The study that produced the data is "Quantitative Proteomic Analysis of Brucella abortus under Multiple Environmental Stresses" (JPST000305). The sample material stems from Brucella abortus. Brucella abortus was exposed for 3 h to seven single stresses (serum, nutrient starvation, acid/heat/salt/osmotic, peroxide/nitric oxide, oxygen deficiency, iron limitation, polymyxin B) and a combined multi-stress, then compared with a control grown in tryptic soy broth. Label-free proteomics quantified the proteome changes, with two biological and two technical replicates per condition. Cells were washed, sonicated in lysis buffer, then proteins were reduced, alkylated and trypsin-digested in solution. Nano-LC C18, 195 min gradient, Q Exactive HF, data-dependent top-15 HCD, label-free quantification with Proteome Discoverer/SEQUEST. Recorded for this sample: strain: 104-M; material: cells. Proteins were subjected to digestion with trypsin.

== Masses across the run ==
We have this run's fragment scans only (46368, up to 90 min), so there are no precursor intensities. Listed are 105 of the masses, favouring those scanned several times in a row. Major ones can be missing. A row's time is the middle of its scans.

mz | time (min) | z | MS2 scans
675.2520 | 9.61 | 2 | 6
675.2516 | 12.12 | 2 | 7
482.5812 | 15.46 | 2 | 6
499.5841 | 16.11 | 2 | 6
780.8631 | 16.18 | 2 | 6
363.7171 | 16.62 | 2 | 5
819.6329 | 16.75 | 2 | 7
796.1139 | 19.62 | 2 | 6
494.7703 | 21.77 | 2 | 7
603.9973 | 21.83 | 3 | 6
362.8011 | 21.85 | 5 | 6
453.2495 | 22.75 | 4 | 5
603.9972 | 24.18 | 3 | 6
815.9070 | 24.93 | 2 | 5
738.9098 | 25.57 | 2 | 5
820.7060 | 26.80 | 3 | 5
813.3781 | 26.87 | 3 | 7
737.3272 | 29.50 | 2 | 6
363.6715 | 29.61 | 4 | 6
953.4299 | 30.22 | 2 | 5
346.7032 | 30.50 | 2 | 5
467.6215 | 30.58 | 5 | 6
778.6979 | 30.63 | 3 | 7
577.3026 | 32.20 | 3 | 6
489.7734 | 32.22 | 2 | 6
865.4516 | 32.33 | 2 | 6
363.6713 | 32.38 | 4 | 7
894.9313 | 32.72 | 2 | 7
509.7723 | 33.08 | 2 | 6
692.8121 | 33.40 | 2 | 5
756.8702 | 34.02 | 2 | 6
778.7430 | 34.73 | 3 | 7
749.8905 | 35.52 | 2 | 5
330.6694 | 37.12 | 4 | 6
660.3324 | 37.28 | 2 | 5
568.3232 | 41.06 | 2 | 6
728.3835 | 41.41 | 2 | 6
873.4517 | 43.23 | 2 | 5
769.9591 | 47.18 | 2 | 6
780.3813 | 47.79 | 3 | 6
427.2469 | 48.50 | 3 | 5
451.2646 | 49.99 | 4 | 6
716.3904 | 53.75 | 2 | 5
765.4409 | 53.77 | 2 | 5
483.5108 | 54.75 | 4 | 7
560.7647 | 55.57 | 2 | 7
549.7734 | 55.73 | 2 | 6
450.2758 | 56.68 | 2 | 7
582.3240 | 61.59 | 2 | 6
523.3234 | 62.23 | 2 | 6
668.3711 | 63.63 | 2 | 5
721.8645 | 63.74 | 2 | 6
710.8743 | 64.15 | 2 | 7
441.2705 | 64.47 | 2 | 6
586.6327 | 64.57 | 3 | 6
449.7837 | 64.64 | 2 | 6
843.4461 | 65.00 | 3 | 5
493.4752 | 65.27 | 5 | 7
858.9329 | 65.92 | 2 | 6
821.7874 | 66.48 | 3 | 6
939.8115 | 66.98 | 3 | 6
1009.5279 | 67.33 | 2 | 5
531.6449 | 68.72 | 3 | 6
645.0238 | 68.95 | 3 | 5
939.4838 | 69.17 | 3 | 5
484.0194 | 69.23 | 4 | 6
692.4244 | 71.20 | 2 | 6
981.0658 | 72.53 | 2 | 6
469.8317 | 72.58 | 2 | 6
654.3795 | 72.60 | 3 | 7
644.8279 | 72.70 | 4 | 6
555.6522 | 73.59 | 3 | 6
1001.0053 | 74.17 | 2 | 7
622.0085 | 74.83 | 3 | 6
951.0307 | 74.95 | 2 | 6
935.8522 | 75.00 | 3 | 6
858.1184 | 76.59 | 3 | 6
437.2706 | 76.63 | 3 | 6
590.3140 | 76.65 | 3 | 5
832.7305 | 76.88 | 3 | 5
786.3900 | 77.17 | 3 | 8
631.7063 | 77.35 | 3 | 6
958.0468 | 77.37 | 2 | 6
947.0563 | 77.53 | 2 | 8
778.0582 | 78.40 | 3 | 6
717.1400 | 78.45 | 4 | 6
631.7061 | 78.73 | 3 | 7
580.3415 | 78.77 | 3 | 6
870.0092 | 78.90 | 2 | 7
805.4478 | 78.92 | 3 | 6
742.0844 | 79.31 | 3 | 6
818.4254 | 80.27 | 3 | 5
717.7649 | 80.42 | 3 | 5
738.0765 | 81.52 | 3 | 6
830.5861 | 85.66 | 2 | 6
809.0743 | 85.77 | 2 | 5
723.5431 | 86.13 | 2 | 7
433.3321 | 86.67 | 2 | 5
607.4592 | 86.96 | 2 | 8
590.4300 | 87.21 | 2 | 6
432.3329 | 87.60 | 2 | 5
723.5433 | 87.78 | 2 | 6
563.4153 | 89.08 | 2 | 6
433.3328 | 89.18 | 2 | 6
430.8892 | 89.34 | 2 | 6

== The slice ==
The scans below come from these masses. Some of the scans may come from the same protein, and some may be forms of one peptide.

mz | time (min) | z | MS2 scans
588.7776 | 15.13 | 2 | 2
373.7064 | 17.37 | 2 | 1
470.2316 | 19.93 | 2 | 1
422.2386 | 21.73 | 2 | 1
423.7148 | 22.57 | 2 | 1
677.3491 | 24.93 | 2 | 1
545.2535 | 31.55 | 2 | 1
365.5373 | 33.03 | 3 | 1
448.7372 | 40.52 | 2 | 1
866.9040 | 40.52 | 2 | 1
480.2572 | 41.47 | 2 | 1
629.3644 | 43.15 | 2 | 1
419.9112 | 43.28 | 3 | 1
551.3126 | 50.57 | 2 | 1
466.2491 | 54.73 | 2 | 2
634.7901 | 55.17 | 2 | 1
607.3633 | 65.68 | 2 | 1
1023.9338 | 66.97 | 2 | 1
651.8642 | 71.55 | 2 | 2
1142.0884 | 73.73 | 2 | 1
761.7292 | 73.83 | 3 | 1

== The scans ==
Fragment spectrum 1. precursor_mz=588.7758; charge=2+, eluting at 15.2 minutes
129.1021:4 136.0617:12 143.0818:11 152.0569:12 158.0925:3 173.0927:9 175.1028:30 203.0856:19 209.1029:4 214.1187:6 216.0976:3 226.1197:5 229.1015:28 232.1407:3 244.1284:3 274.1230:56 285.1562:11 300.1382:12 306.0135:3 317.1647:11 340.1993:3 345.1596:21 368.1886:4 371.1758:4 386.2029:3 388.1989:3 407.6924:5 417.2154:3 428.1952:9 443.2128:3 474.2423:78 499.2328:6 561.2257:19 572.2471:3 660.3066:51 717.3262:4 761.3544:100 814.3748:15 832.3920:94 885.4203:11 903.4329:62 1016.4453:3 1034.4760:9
Fragment ions: 232.1407 -> y2 +GR; 474.2423 -> y5 +GGQ; 660.3066 -> y7 +AD; 761.3544 -> y8 +T; 832.3920 -> y9 +A; 903.4329 -> y10 +A; 1034.4760 -> y11 +M; 143.0818 -> b2 +AA; 274.1230 -> b3 +M; 345.1596 -> b4 +A; 158.0925 -> y1-17; 572.2471 -> y6-17; 814.3748 -> y9-18; 407.6924 -> y9-18^2; 885.4203 -> y10-18; 443.2128 -> y10-18^2; 499.2328 -> b6-18; 317.1647 -> a4; 173.0927 -> internal AT; 203.0856 -> internal AM; 226.1197 -> internal AAT-18; 244.1284 -> internal AAT
Ranked matches:
#1 AAMAATADGGQGR, 99%
Source protein: Hypothetical cytochrome c-type biogenesis protein (BruAb1_0626, Q57ED3)

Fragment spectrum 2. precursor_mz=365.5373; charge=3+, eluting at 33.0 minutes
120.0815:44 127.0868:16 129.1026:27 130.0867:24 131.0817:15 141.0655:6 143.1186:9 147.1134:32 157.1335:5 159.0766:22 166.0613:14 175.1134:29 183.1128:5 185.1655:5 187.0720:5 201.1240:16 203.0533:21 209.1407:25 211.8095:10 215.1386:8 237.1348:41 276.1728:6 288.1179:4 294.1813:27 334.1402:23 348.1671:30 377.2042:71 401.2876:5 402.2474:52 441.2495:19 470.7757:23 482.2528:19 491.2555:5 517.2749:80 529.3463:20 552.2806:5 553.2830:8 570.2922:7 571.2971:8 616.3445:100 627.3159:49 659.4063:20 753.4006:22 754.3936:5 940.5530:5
Fragment ions: 402.2474 -> y4; 517.2749 -> y5 +D; 616.3445 -> y6 +V; 753.4006 -> y7 +H; 377.2042 -> y7^2; 491.2555 -> y9^2 +EV; 482.2528 -> y9-18^2; 215.1386 -> a2
Ranked matches:
#1 IEVHVDGGIR, 99%
Source protein: LldD, L-lactate dehydrogenase (lldD, Q579D8)

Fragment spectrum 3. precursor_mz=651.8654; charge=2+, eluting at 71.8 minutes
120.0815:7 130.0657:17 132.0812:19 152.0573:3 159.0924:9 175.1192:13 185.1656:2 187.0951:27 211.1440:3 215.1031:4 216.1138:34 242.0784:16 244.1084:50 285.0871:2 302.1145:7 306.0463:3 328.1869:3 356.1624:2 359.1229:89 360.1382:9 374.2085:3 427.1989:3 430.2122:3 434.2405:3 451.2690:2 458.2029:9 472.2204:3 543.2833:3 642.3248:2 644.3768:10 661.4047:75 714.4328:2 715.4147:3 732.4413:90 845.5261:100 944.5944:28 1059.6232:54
Fragment ions: 175.1192 -> y1 +R; 451.2690 -> y3 +YL; 661.4047 -> y5 +PI; 732.4413 -> y6 +A; 845.5261 -> y7 +L; 944.5944 -> y8 +V; 1059.6232 -> y9 +D; 244.1084 -> b2 +GW; 458.2029 -> b4 +DV; 642.3248 -> b6 +LA; 434.2405 -> y3-17; 644.3768 -> y5-17; 715.4147 -> y6-17; 216.1138 -> a2; 430.2122 -> a4; 211.1440 -> internal PI; 215.1031 -> internal DV; 302.1145 -> internal WD; 328.1869 -> internal DVL; 374.2085 -> internal PIY; 159.0924 -> imm(W)
Ranked matches:
#1 GWDVLAPIYLR, 99%
Source protein: Hypothetical cytochrome c-type biogenesis protein (BruAb1_0626, Q57ED3)

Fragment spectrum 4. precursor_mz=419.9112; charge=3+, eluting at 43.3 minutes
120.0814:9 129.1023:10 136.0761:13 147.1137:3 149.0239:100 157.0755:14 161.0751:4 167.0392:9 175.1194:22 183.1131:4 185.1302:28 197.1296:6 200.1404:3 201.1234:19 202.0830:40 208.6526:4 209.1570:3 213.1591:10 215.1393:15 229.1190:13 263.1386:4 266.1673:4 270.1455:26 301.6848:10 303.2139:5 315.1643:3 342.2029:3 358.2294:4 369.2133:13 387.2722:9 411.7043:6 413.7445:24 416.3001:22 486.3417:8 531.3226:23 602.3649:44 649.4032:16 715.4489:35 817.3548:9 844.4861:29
Fragment ions: 175.1194 -> y1 +R; 303.2139 -> y2 +K; 416.3001 -> y3 +L; 208.6526 -> y3^2; 531.3226 -> y4 +D; 266.1673 -> y4^2; 602.3649 -> y5 +A; 301.6848 -> y5^2; 715.4489 -> y6 +I; 358.2294 -> y6^2; 844.4861 -> y7 +E; 202.0830 -> b2 +SN; 315.1643 -> b3 +I; 200.1404 -> y3-17^2; 413.7445 -> y7-18^2; 185.1302 -> internal IA; 201.1234 -> internal VE-28; 213.1591 -> internal IV; 229.1190 -> internal VE; 342.2029 -> internal IVE
Ranked matches:
#1 SNIVEIADLKR, 99%
Source protein: LldD, L-lactate dehydrogenase (lldD, Q579D8)

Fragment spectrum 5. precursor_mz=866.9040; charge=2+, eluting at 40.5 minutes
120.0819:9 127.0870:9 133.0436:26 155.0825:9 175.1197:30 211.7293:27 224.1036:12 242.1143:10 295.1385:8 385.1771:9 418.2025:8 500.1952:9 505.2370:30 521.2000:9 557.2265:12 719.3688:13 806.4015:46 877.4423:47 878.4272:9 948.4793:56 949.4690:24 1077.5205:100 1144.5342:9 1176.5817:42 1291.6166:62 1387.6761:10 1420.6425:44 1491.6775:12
Fragment ions: 175.1197 -> y1 +R; 418.2025 -> y4 +AGD; 505.2370 -> y5 +S; 719.3688 -> y7 +TL; 806.4015 -> y8 +S; 877.4423 -> y9 +A; 948.4793 -> y10 +A; 1077.5205 -> y11 +E; 1176.5817 -> y12 +V; 1291.6166 -> y13 +D; 1420.6425 -> y14 +E; 1491.6775 -> y15 +A; 155.0825 -> b2 +GP; 242.1143 -> b3 +S; 557.2265 -> b6 +AED; 224.1036 -> b3-18; 295.1385 -> b4-18; 127.0870 -> a2
Ranked matches:
#1 GPSAEDVEAASTLSAGDR, 99%
Source protein: Hypothetical cytochrome c-type biogenesis protein (BruAb1_0626, Q57ED3)

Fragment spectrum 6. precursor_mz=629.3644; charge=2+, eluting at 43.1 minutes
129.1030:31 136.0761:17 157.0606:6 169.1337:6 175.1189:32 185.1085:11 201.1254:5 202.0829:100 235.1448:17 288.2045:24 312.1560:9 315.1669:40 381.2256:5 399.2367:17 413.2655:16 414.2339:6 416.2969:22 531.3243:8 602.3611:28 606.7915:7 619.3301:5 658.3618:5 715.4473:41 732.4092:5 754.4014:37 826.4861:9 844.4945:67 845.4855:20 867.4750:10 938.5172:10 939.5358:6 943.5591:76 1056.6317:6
The same neutral mass as scan 4, in a different charge state and at about the same time. Recurring here: that scan's b2, b3, y1, y3, y4, y5, y6 and y7.
Fragment ions: 175.1189 -> y1 +R; 416.2969 -> y3 +LK; 531.3243 -> y4 +D; 602.3611 -> y5 +A; 715.4473 -> y6 +I; 844.4945 -> y7 +E; 943.5591 -> y8 +V; 1056.6317 -> y9 +I; 202.0829 -> b2 +SN; 315.1669 -> b3 +I; 414.2339 -> b4 +V; 826.4861 -> y7-18
Ranked matches:
#1 SNIVEIADLKR, 99%
Source protein: LldD, L-lactate dehydrogenase (lldD, Q579D8)

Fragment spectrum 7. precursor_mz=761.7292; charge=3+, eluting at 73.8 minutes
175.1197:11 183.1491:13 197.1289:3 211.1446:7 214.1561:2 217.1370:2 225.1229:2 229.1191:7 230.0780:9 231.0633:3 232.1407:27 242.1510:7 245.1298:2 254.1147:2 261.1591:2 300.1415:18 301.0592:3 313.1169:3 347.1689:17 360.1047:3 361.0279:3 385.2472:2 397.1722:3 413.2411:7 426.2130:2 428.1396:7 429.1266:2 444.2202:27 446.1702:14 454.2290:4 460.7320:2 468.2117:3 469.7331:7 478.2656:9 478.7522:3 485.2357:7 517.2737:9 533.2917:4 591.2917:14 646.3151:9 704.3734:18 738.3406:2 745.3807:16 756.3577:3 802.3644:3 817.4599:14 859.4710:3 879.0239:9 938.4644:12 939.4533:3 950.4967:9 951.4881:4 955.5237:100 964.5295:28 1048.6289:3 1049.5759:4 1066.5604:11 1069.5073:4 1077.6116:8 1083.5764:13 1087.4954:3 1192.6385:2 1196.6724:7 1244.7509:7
Fragment ions: 175.1197 -> y1 +R; 347.1689 -> y3 +GD; 517.2737 -> y5 +AV; 646.3151 -> y6 +E; 745.3807 -> y7 +V; 955.5237 -> y9 +PI; 478.2656 -> y9^2; 1083.5764 -> y10 +Q; 1196.6724 -> y11 +L; 242.1510 -> b2 +QL; 485.2357 -> b5 +DGA; 756.3577 -> b8 +PSS; 1087.4954 -> b11 +ISM; 1066.5604 -> y10-17; 533.2917 -> y10-18^2; 225.1229 -> b2-17; 397.1722 -> b4-17; 468.2117 -> b5-17; 738.3406 -> b8-18; 938.4644 -> b10-18; 939.4533 -> b10-17; 1069.5073 -> b11-18; 214.1561 -> a2; 183.1491 -> internal PI-28; 211.1446 -> internal PI; 229.1191 -> internal LD; 413.2411 -> internal IVEA
Ranked matches:
#1 QLDGAPSSISMLQPIVEAVGDR, 99%
Source protein: LldD, L-lactate dehydrogenase (lldD, Q579D8)

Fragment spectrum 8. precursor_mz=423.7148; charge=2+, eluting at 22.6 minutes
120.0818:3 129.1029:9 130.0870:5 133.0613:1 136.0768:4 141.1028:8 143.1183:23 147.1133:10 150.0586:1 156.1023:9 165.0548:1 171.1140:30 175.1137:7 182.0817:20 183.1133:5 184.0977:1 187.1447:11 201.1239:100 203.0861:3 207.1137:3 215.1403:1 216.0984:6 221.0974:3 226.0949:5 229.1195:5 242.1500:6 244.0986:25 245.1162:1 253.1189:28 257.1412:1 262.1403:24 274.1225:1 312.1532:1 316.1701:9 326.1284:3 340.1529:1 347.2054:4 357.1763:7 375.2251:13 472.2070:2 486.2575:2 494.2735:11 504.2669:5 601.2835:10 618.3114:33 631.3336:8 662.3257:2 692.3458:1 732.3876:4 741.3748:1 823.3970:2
Fragment ions: 147.1133 -> y1 +K; 262.1403 -> y2 +D; 375.2251 -> y3 +I; 504.2669 -> y4 +E; 618.3114 -> y5 +N; 229.1195 -> b2 +DI; 472.2070 -> b4 +NE; 129.1029 -> y1-18; 130.0870 -> y1-17; 245.1162 -> y2-17; 486.2575 -> y4-18; 601.2835 -> y5-17; 201.1239 -> a2; 357.1763 -> internal INE
Ranked matches:
#1 DINEIDK, 99%
Source protein: LldD, L-lactate dehydrogenase (lldD, Q579D8)

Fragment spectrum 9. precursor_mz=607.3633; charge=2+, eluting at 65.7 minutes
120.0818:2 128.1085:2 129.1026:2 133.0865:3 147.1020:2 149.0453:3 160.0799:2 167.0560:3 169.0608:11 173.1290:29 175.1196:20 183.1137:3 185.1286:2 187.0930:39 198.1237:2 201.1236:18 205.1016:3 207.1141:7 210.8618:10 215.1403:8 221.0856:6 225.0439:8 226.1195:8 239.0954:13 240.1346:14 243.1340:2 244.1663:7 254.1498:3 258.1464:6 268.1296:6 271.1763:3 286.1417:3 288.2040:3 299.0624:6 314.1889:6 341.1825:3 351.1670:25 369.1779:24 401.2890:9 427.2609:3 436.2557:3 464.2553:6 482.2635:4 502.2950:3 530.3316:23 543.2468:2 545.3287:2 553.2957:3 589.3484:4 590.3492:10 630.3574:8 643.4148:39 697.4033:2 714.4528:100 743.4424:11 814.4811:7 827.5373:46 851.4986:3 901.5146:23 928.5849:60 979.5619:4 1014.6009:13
Fragment ions: 175.1196 -> y1 +R; 288.2040 -> y2 +I; 401.2890 -> y3 +I; 530.3316 -> y4 +E; 643.4148 -> y5 +L; 714.4528 -> y6 +A; 827.5373 -> y7 +L; 928.5849 -> y8 +T; 286.1417 -> b3 +EGV; 271.1763 -> y2-17; 169.0608 -> b2-18; 268.1296 -> b3-18; 369.1779 -> b4-18; 482.2635 -> b5-18; 553.2957 -> b6-18; 258.1464 -> a3; 185.1286 -> internal LA; 215.1403 -> internal TL; 243.1340 -> internal LE
Ranked matches:
#1 EGVTLALEIIR, 99%
Source protein: LldD, L-lactate dehydrogenase (lldD, Q579D8)
Likely co-fragmented peptide: SLLSAIQIVDR/2 at m/z 607.86, with 201.1236 -> b2; 630.3574 -> y5; 743.4424 -> y6; 814.4811 -> y7; 901.5146 -> y8; 1014.6009 -> y9

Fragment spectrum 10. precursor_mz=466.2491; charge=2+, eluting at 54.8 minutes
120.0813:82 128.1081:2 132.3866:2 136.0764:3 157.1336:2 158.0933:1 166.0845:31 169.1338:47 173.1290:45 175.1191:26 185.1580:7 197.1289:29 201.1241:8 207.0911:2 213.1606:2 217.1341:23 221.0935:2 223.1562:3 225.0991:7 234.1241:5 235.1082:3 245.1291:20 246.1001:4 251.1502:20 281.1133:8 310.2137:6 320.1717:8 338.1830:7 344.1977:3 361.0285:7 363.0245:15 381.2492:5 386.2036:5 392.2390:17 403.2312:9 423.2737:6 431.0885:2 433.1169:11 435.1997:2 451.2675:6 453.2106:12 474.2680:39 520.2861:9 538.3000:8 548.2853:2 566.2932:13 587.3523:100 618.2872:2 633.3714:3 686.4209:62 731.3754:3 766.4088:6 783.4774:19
Fragment ions: 166.0845 -> y1 +F; 281.1133 -> y2 +D; 618.2872 -> y5 +HSI; 731.3754 -> y6 +I; 201.1241 -> b2 +SI; 451.2675 -> b4 +IH; 538.3000 -> b5 +S; 766.4088 -> b7 +ID; 217.1341 -> b4-18^2; 520.2861 -> b5-18; 633.3714 -> b6-18; 173.1290 -> a2; 423.2737 -> a4; 320.1717 -> internal IHS-18; 338.1830 -> internal IHS; 453.2106 -> internal HSID; 120.0813 -> imm(F)
Ranked matches:
#1 SIIHSIDF, 99%
Source protein: LldD, L-lactate dehydrogenase (lldD, Q579D8)
Likely co-fragmented peptide: FPVLALDR/2 at m/z 465.78, with 175.1191 -> y1; 245.1291 -> b2; 344.1977 -> b3; 403.2312 -> y3; 474.2680 -> y4; 587.3523 -> y5; 686.4209 -> y6; 783.4774 -> y7

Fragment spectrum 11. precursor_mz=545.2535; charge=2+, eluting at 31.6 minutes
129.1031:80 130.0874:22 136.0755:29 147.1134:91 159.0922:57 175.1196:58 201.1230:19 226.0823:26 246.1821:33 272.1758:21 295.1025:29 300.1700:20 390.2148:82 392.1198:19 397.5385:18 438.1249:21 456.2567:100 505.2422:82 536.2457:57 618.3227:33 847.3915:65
Fragment ions: 147.1134 -> y1 +K; 390.2148 -> y3 +GW; 505.2422 -> y4 +D; 618.3227 -> y5 +I; 847.3915 -> y8 +GGD; 129.1031 -> y1-18; 130.0874 -> y1-17; 226.0823 -> b2-17; 536.2457 -> precursor-18^2; 159.0922 -> imm(W)
Ranked matches:
#1 QNGGDIDGWK, 99%
Source protein: Hypothetical cytochrome c-type biogenesis protein (BruAb1_0626, Q57ED3)

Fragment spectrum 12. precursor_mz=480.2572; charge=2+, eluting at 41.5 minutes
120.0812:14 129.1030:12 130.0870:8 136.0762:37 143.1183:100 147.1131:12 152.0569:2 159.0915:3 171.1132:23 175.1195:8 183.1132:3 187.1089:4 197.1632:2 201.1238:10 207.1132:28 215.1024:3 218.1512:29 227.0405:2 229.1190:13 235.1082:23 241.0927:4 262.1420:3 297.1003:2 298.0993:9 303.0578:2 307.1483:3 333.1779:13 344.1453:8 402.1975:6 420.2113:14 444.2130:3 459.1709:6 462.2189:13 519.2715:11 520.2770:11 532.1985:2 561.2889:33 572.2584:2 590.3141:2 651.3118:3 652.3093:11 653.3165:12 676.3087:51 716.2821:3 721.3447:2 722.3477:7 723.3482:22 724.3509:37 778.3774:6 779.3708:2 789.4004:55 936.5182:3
Fragment ions: 147.1131 -> y1 +K; 218.1512 -> y2 +A; 333.1779 -> y3 +D; 462.2189 -> y4 +E; 561.2889 -> y5 +V; 789.4004 -> y7 +LD; 171.1132 -> b2 +GI; 129.1030 -> y1-18; 130.0870 -> y1-17; 201.1238 -> y2-17; 444.2130 -> y4-18; 724.3509 -> b7-18; 143.1183 -> a2; 187.1089 -> internal DV-28; 215.1024 -> internal DV; 229.1190 -> internal LD; 344.1453 -> internal DVE; 459.1709 -> internal DVED
Ranked matches:
#1 GILDVEDAK, 99%
Source protein: LldD, L-lactate dehydrogenase (lldD, Q579D8)

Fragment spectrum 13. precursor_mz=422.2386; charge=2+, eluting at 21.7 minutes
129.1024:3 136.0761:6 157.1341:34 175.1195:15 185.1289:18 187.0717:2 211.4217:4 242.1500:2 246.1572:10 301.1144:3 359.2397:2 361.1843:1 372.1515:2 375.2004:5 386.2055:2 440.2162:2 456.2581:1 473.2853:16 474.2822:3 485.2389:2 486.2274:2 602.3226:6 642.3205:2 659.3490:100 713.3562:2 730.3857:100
Fragment ions: 175.1195 -> y1 +R; 246.1572 -> y2 +A; 359.2397 -> y3 +L; 473.2853 -> y4 +N; 602.3226 -> y5 +E; 659.3490 -> y6 +G; 730.3857 -> y7 +A; 185.1289 -> b2 +IA; 242.1500 -> b3 +G; 485.2389 -> b5 +EN; 456.2581 -> y4-17; 642.3205 -> y6-17; 713.3562 -> y7-17; 157.1341 -> a2; 187.0717 -> internal GE; 301.1144 -> internal GEN; 372.1515 -> internal AGEN
Ranked matches:
#1 IAGENLAR, 99%
Source protein: Hypothetical cytochrome c-type biogenesis protein (BruAb1_0626, Q57ED3)

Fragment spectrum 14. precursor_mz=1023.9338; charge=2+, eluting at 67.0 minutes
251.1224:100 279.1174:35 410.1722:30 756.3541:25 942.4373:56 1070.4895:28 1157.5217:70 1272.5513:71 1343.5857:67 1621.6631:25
Fragment ions: 756.3541 -> y6; 942.4373 -> y7 +W; 1070.4895 -> y9 +GA; 1157.5217 -> y10 +S; 1272.5513 -> y11 +D; 1343.5857 -> y12 +A; 1621.6631 -> y14 +DY; 279.1174 -> b2 +MF; 251.1224 -> a2; 410.1722 -> internal FFD
Ranked matches:
#1 MFFDYADSGAWTESTYR, 99%
Source protein: LldD, L-lactate dehydrogenase (lldD, Q579D8)

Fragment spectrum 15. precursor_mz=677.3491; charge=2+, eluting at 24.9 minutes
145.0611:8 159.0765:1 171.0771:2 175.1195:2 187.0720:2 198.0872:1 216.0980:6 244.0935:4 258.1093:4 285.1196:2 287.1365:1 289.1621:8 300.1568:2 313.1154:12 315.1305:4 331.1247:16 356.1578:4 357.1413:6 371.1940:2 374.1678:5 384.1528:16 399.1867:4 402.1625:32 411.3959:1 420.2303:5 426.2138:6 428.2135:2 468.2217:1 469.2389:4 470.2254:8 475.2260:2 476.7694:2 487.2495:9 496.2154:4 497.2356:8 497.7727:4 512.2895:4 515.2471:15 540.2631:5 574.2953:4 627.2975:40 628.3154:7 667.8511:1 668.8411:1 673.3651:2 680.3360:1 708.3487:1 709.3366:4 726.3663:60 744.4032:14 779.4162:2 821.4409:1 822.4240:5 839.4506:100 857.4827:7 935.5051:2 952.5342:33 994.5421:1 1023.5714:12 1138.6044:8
Fragment ions: 175.1195 -> y1 +R; 289.1621 -> y3 +GG; 540.2631 -> y5 +NH; 627.2975 -> y6 +S; 726.3663 -> y7 +V; 839.4506 -> y8 +I; 420.2303 -> y8^2; 952.5342 -> y9 +I; 476.7694 -> y9^2; 1023.5714 -> y10 +A; 512.2895 -> y10^2; 1138.6044 -> y11 +D; 145.0611 -> b2 +SG; 216.0980 -> b3 +A; 331.1247 -> b4 +D; 402.1625 -> b5 +A; 515.2471 -> b6 +I; 708.3487 -> y7-18; 709.3366 -> y7-17; 821.4409 -> y8-18; 822.4240 -> y8-17; 935.5051 -> y9-17; 198.0872 -> b3-18; 313.1154 -> b4-18; 384.1528 -> b5-18; 497.2356 -> b6-18; 374.1678 -> a5; 487.2495 -> a6; 668.8411 -> precursor-17^2; 159.0765 -> internal AD-28; 187.0720 -> internal AD; 244.0935 -> internal GAD; 258.1093 -> internal ADA; 300.1568 -> internal DAI; 315.1305 -> internal GADA; 371.1940 -> internal ADAI
Ranked matches:
#1 SGADAIIVSNHGGR, 99%
Source protein: LldD, L-lactate dehydrogenase (lldD, Q579D8)
Likely co-fragmented peptide: VSGDHIAVVGENR/2 at m/z 676.85, with 475.2260 -> y4; 496.2154 -> b5; 574.2953 -> y5; 673.3651 -> y6; 680.3360 -> b7; 744.4032 -> y7; 857.4827 -> y8; 994.5421 -> y9

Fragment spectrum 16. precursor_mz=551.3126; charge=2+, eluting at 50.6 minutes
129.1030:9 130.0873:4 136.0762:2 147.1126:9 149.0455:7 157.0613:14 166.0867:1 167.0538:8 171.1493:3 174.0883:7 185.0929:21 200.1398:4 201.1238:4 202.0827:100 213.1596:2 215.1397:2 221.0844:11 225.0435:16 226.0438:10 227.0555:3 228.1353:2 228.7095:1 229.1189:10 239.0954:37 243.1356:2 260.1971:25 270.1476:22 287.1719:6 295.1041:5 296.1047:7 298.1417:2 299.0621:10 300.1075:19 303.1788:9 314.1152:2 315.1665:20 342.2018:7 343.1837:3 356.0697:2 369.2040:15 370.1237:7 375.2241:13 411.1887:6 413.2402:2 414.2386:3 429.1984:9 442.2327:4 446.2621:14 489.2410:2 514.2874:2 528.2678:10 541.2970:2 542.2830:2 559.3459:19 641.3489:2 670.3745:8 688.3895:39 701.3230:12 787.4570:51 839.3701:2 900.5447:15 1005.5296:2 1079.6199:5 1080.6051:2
Compared with scan 4, this peptide measures about 156.10 Da lighter. Shared peaks include scan 4's b2 and b3. Moved by the same mass: scan 4's y2 to 147.1126 (y1 here), y3 to 260.1971 (y2 here), y4 to 375.2241 (y3 here), y5 to 446.2621 (y4 here), y6 to 559.3459 (y5 here).
Fragment ions: 147.1126 -> y1 +K; 260.1971 -> y2 +L; 375.2241 -> y3 +D; 446.2621 -> y4 +A; 559.3459 -> y5 +I; 688.3895 -> y6 +E; 787.4570 -> y7 +V; 900.5447 -> y8 +I; 202.0827 -> b2 +SN; 315.1665 -> b3 +I; 414.2386 -> b4 +V; 129.1030 -> y1-18; 130.0873 -> y1-17; 670.3745 -> y6-18; 298.1417 -> b3-17; 174.0883 -> a2; 287.1719 -> a3; 200.1398 -> internal NI-28; 201.1238 -> internal VE-28; 213.1596 -> internal IV; 215.1397 -> internal EI-28; 228.1353 -> internal NI; 229.1189 -> internal VE; 243.1356 -> internal EI; 342.2018 -> internal IVE; 413.2402 -> internal VEIA; 429.1984 -> internal EIAD
Ranked matches:
#1 SNIVEIADLK, 99%
Source protein: LldD, L-lactate dehydrogenase (lldD, Q579D8)

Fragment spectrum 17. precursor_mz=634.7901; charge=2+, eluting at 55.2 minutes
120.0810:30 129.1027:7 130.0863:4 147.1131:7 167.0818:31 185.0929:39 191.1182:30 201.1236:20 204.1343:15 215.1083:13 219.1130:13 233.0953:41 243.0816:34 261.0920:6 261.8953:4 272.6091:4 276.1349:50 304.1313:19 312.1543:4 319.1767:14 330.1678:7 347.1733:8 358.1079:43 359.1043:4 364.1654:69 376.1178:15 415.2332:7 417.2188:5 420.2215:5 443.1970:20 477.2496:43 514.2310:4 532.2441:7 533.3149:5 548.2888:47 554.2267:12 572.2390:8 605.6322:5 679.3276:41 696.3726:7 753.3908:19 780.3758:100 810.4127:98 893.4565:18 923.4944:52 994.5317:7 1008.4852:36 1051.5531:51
Fragment ions: 147.1131 -> y1 +K; 204.1343 -> y2 +G; 364.1654 -> y3 +C[Carbamidomethyl]; 477.2496 -> y4 +L; 548.2888 -> y5 +A; 679.3276 -> y6 +M; 780.3758 -> y7 +T; 893.4565 -> y8 +I; 1008.4852 -> y9 +D; 261.0920 -> b2 +EM; 376.1178 -> b3 +D; 129.1027 -> y1-18; 130.0863 -> y1-17; 243.0816 -> b2-18; 358.1079 -> b3-18; 572.2390 -> b5-18; 233.0953 -> a2; 304.1313 -> internal TMA; 312.1543 -> internal DIT-18; 330.1678 -> internal DIT; 417.2188 -> internal ITMA
Ranked matches:
#1 EMDITMALC[Carbamidomethyl]GK, 99%
Source protein: LldD, L-lactate dehydrogenase (lldD, Q579D8)
Likely co-fragmented peptide: AFGALGGYITGSR/2 at m/z 635.33, with 219.1130 -> b2; 276.1349 -> b3; 347.1733 -> b4; 420.2215 -> y4; 696.3726 -> y6; 753.3908 -> y7; 810.4127 -> y8; 923.4944 -> y9; 994.5317 -> y10; 1051.5531 -> y11

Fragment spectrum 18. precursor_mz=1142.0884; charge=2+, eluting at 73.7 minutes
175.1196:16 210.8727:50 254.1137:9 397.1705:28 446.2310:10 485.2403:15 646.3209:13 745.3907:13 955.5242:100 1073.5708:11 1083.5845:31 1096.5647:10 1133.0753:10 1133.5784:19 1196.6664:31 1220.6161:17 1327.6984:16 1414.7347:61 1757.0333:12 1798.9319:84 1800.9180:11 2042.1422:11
Same neutral mass as scan 7, at another charge and at about the same time. Recurring here: scan 7's b5, y1, y6, y7, y9, y10 and y11.
Fragment ions: 175.1196 -> y1 +R; 446.2310 -> y4 +VGD; 646.3209 -> y6 +EA; 745.3907 -> y7 +V; 955.5242 -> y9 +PI; 1083.5845 -> y10 +Q; 1196.6664 -> y11 +L; 1327.6984 -> y12 +M; 1414.7347 -> y13 +S; 1798.9319 -> y17; 485.2403 -> b5; 397.1705 -> b4-17; 1133.0753 -> precursor-18^2; 1133.5784 -> precursor-17^2
Ranked matches:
#1 QLDGAPSSISMLQPIVEAVGDR, 90%
Source protein: LldD, L-lactate dehydrogenase (lldD, Q579D8)

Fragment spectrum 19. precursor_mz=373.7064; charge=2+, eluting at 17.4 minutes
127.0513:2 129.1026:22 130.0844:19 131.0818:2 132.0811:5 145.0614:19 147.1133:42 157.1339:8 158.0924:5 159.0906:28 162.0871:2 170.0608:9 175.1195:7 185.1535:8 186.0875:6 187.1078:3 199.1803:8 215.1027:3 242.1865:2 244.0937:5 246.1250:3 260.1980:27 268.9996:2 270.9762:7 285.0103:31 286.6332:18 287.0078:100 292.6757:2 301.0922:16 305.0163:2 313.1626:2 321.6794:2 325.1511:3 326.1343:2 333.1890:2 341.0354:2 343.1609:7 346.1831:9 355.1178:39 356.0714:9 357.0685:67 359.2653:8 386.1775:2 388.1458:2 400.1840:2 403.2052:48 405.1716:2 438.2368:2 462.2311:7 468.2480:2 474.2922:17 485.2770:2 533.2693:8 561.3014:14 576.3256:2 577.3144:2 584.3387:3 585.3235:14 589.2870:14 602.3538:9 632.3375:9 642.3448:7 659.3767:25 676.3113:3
Fragment ions: 147.1133 -> y1 +K; 260.1980 -> y2 +L; 359.2653 -> y3 +V; 474.2922 -> y4 +D; 602.3538 -> y5 +Q; 659.3767 -> y6 +G; 145.0614 -> b2 +SG; 388.1458 -> b4 +QD; 129.1026 -> y1-18; 130.0844 -> y1-17; 242.1865 -> y2-18; 584.3387 -> y5-18; 585.3235 -> y5-17; 292.6757 -> y5-18^2; 642.3448 -> y6-17; 321.6794 -> y6-17^2; 127.0513 -> b2-18; 343.1609 -> internal QDV; 400.1840 -> internal GQDV
Ranked matches:
#1 SGQDVLK, 99%
Source protein: LldD, L-lactate dehydrogenase (lldD, Q579D8)

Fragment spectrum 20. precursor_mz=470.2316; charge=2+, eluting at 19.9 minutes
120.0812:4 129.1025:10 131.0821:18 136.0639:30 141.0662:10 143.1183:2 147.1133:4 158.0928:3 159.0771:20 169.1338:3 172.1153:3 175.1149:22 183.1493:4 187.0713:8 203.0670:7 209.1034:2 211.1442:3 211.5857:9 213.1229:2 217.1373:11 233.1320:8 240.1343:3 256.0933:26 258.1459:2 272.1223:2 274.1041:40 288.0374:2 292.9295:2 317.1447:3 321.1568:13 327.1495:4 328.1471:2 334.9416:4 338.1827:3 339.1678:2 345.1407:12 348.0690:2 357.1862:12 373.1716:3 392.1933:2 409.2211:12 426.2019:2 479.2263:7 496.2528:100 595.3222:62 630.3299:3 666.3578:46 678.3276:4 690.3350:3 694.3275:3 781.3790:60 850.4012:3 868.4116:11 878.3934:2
Fragment ions: 338.1827 -> y2 +YR; 409.2211 -> y3 +A; 496.2528 -> y4 +S; 595.3222 -> y5 +V; 666.3578 -> y6 +A; 781.3790 -> y7 +D; 868.4116 -> y8 +S; 159.0771 -> b2 +AS; 274.1041 -> b3 +D; 345.1407 -> b4 +A; 158.0928 -> y1-17; 321.1568 -> y2-17; 392.1933 -> y3-17; 479.2263 -> y4-17; 850.4012 -> y8-18; 141.0662 -> b2-18; 256.0933 -> b3-18; 426.2019 -> b5-18; 131.0821 -> a2; 317.1447 -> a4; 187.0713 -> internal DA; 203.0670 -> internal SD; 240.1343 -> internal AVS-18; 258.1459 -> internal AVS; 373.1716 -> internal SDAV
Ranked matches:
#1 ASDAVSAYR, 99%
Source protein: Hypothetical cytochrome c-type biogenesis protein (BruAb1_0626, Q57ED3)

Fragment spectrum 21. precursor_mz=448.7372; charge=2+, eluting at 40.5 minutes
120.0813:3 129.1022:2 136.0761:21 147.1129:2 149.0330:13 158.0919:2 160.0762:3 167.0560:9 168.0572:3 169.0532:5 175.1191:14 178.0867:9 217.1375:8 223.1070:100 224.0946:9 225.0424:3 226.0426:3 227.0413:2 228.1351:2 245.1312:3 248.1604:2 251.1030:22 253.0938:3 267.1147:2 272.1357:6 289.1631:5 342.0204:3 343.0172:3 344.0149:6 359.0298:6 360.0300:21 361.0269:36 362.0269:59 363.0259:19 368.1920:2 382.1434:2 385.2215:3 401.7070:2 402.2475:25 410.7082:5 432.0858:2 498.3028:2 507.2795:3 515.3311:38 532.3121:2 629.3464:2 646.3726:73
Fragment ions: 175.1191 -> y1 +R; 289.1631 -> y2 +N; 402.2475 -> y3 +L; 515.3311 -> y4 +I; 646.3726 -> y5 +M; 251.1030 -> b2 +SY; 382.1434 -> b3 +M; 158.0919 -> y1-17; 272.1357 -> y2-17; 385.2215 -> y3-17; 498.3028 -> y4-17; 629.3464 -> y5-17; 223.1070 -> a2; 217.1375 -> internal MI-28; 228.1351 -> internal LN; 245.1312 -> internal MI; 136.0761 -> imm(Y)
Ranked matches:
#1 SYMILNR, 99%
Source protein: Hypothetical cytochrome c-type biogenesis protein (BruAb1_0626, Q57ED3)

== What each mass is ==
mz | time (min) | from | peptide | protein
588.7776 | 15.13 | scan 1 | AAMAATADGGQGR | Hypothetical cytochrome c-type biogenesis protein (Q57ED3)
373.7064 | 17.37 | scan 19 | SGQDVLK | lldD
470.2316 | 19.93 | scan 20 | ASDAVSAYR | Hypothetical cytochrome c-type biogenesis protein (Q57ED3)
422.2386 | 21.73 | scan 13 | IAGENLAR | Hypothetical cytochrome c-type biogenesis protein (Q57ED3)
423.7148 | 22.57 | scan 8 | DINEIDK | lldD
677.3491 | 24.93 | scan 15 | SGADAIIVSNHGGR | lldD
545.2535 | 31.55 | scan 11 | QNGGDIDGWK | Hypothetical cytochrome c-type biogenesis protein (Q57ED3)
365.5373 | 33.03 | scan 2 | IEVHVDGGIR | lldD
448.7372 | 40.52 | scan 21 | SYMILNR | Hypothetical cytochrome c-type biogenesis protein (Q57ED3)
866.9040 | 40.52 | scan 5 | GPSAEDVEAASTLSAGDR | Hypothetical cytochrome c-type biogenesis protein (Q57ED3)
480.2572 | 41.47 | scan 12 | GILDVEDAK | lldD
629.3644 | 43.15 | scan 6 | SNIVEIADLKR | lldD
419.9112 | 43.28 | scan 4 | SNIVEIADLKR | lldD
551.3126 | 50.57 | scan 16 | SNIVEIADLK | lldD
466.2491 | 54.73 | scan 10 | SIIHSIDF | lldD
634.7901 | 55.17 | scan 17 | EMDITMALC[Carbamidomethyl]GK | lldD
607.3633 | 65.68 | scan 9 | EGVTLALEIIR | lldD
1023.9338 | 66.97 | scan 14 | MFFDYADSGAWTESTYR | lldD
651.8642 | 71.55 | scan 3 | GWDVLAPIYLR | Hypothetical cytochrome c-type biogenesis protein (Q57ED3)
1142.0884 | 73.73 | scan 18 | QLDGAPSSISMLQPIVEAVGDR | lldD
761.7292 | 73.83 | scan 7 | QLDGAPSSISMLQPIVEAVGDR | lldD

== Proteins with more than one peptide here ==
- Scans 1, 3, 5, 11, 13, 20 and 21: 7 peptides of Hypothetical cytochrome c-type biogenesis protein (BruAb1_0626, Q57ED3). These scans cover residues 78-90, 157-167, 171-179, 184-191, 286-303, 320-329 and 334-340 of its 379 residues.
- Scans 2, 4, 6, 7, 8, 9, 10, 12, 14, 15, 16, 17, 18 and 19: 12 peptides of LldD, L-lactate dehydrogenase (lldD, Q579D8). These scans cover residues 2-12, 21-37, 253-261, 266-318, 343-353, 355-365 and 367-381 of its 381 residues.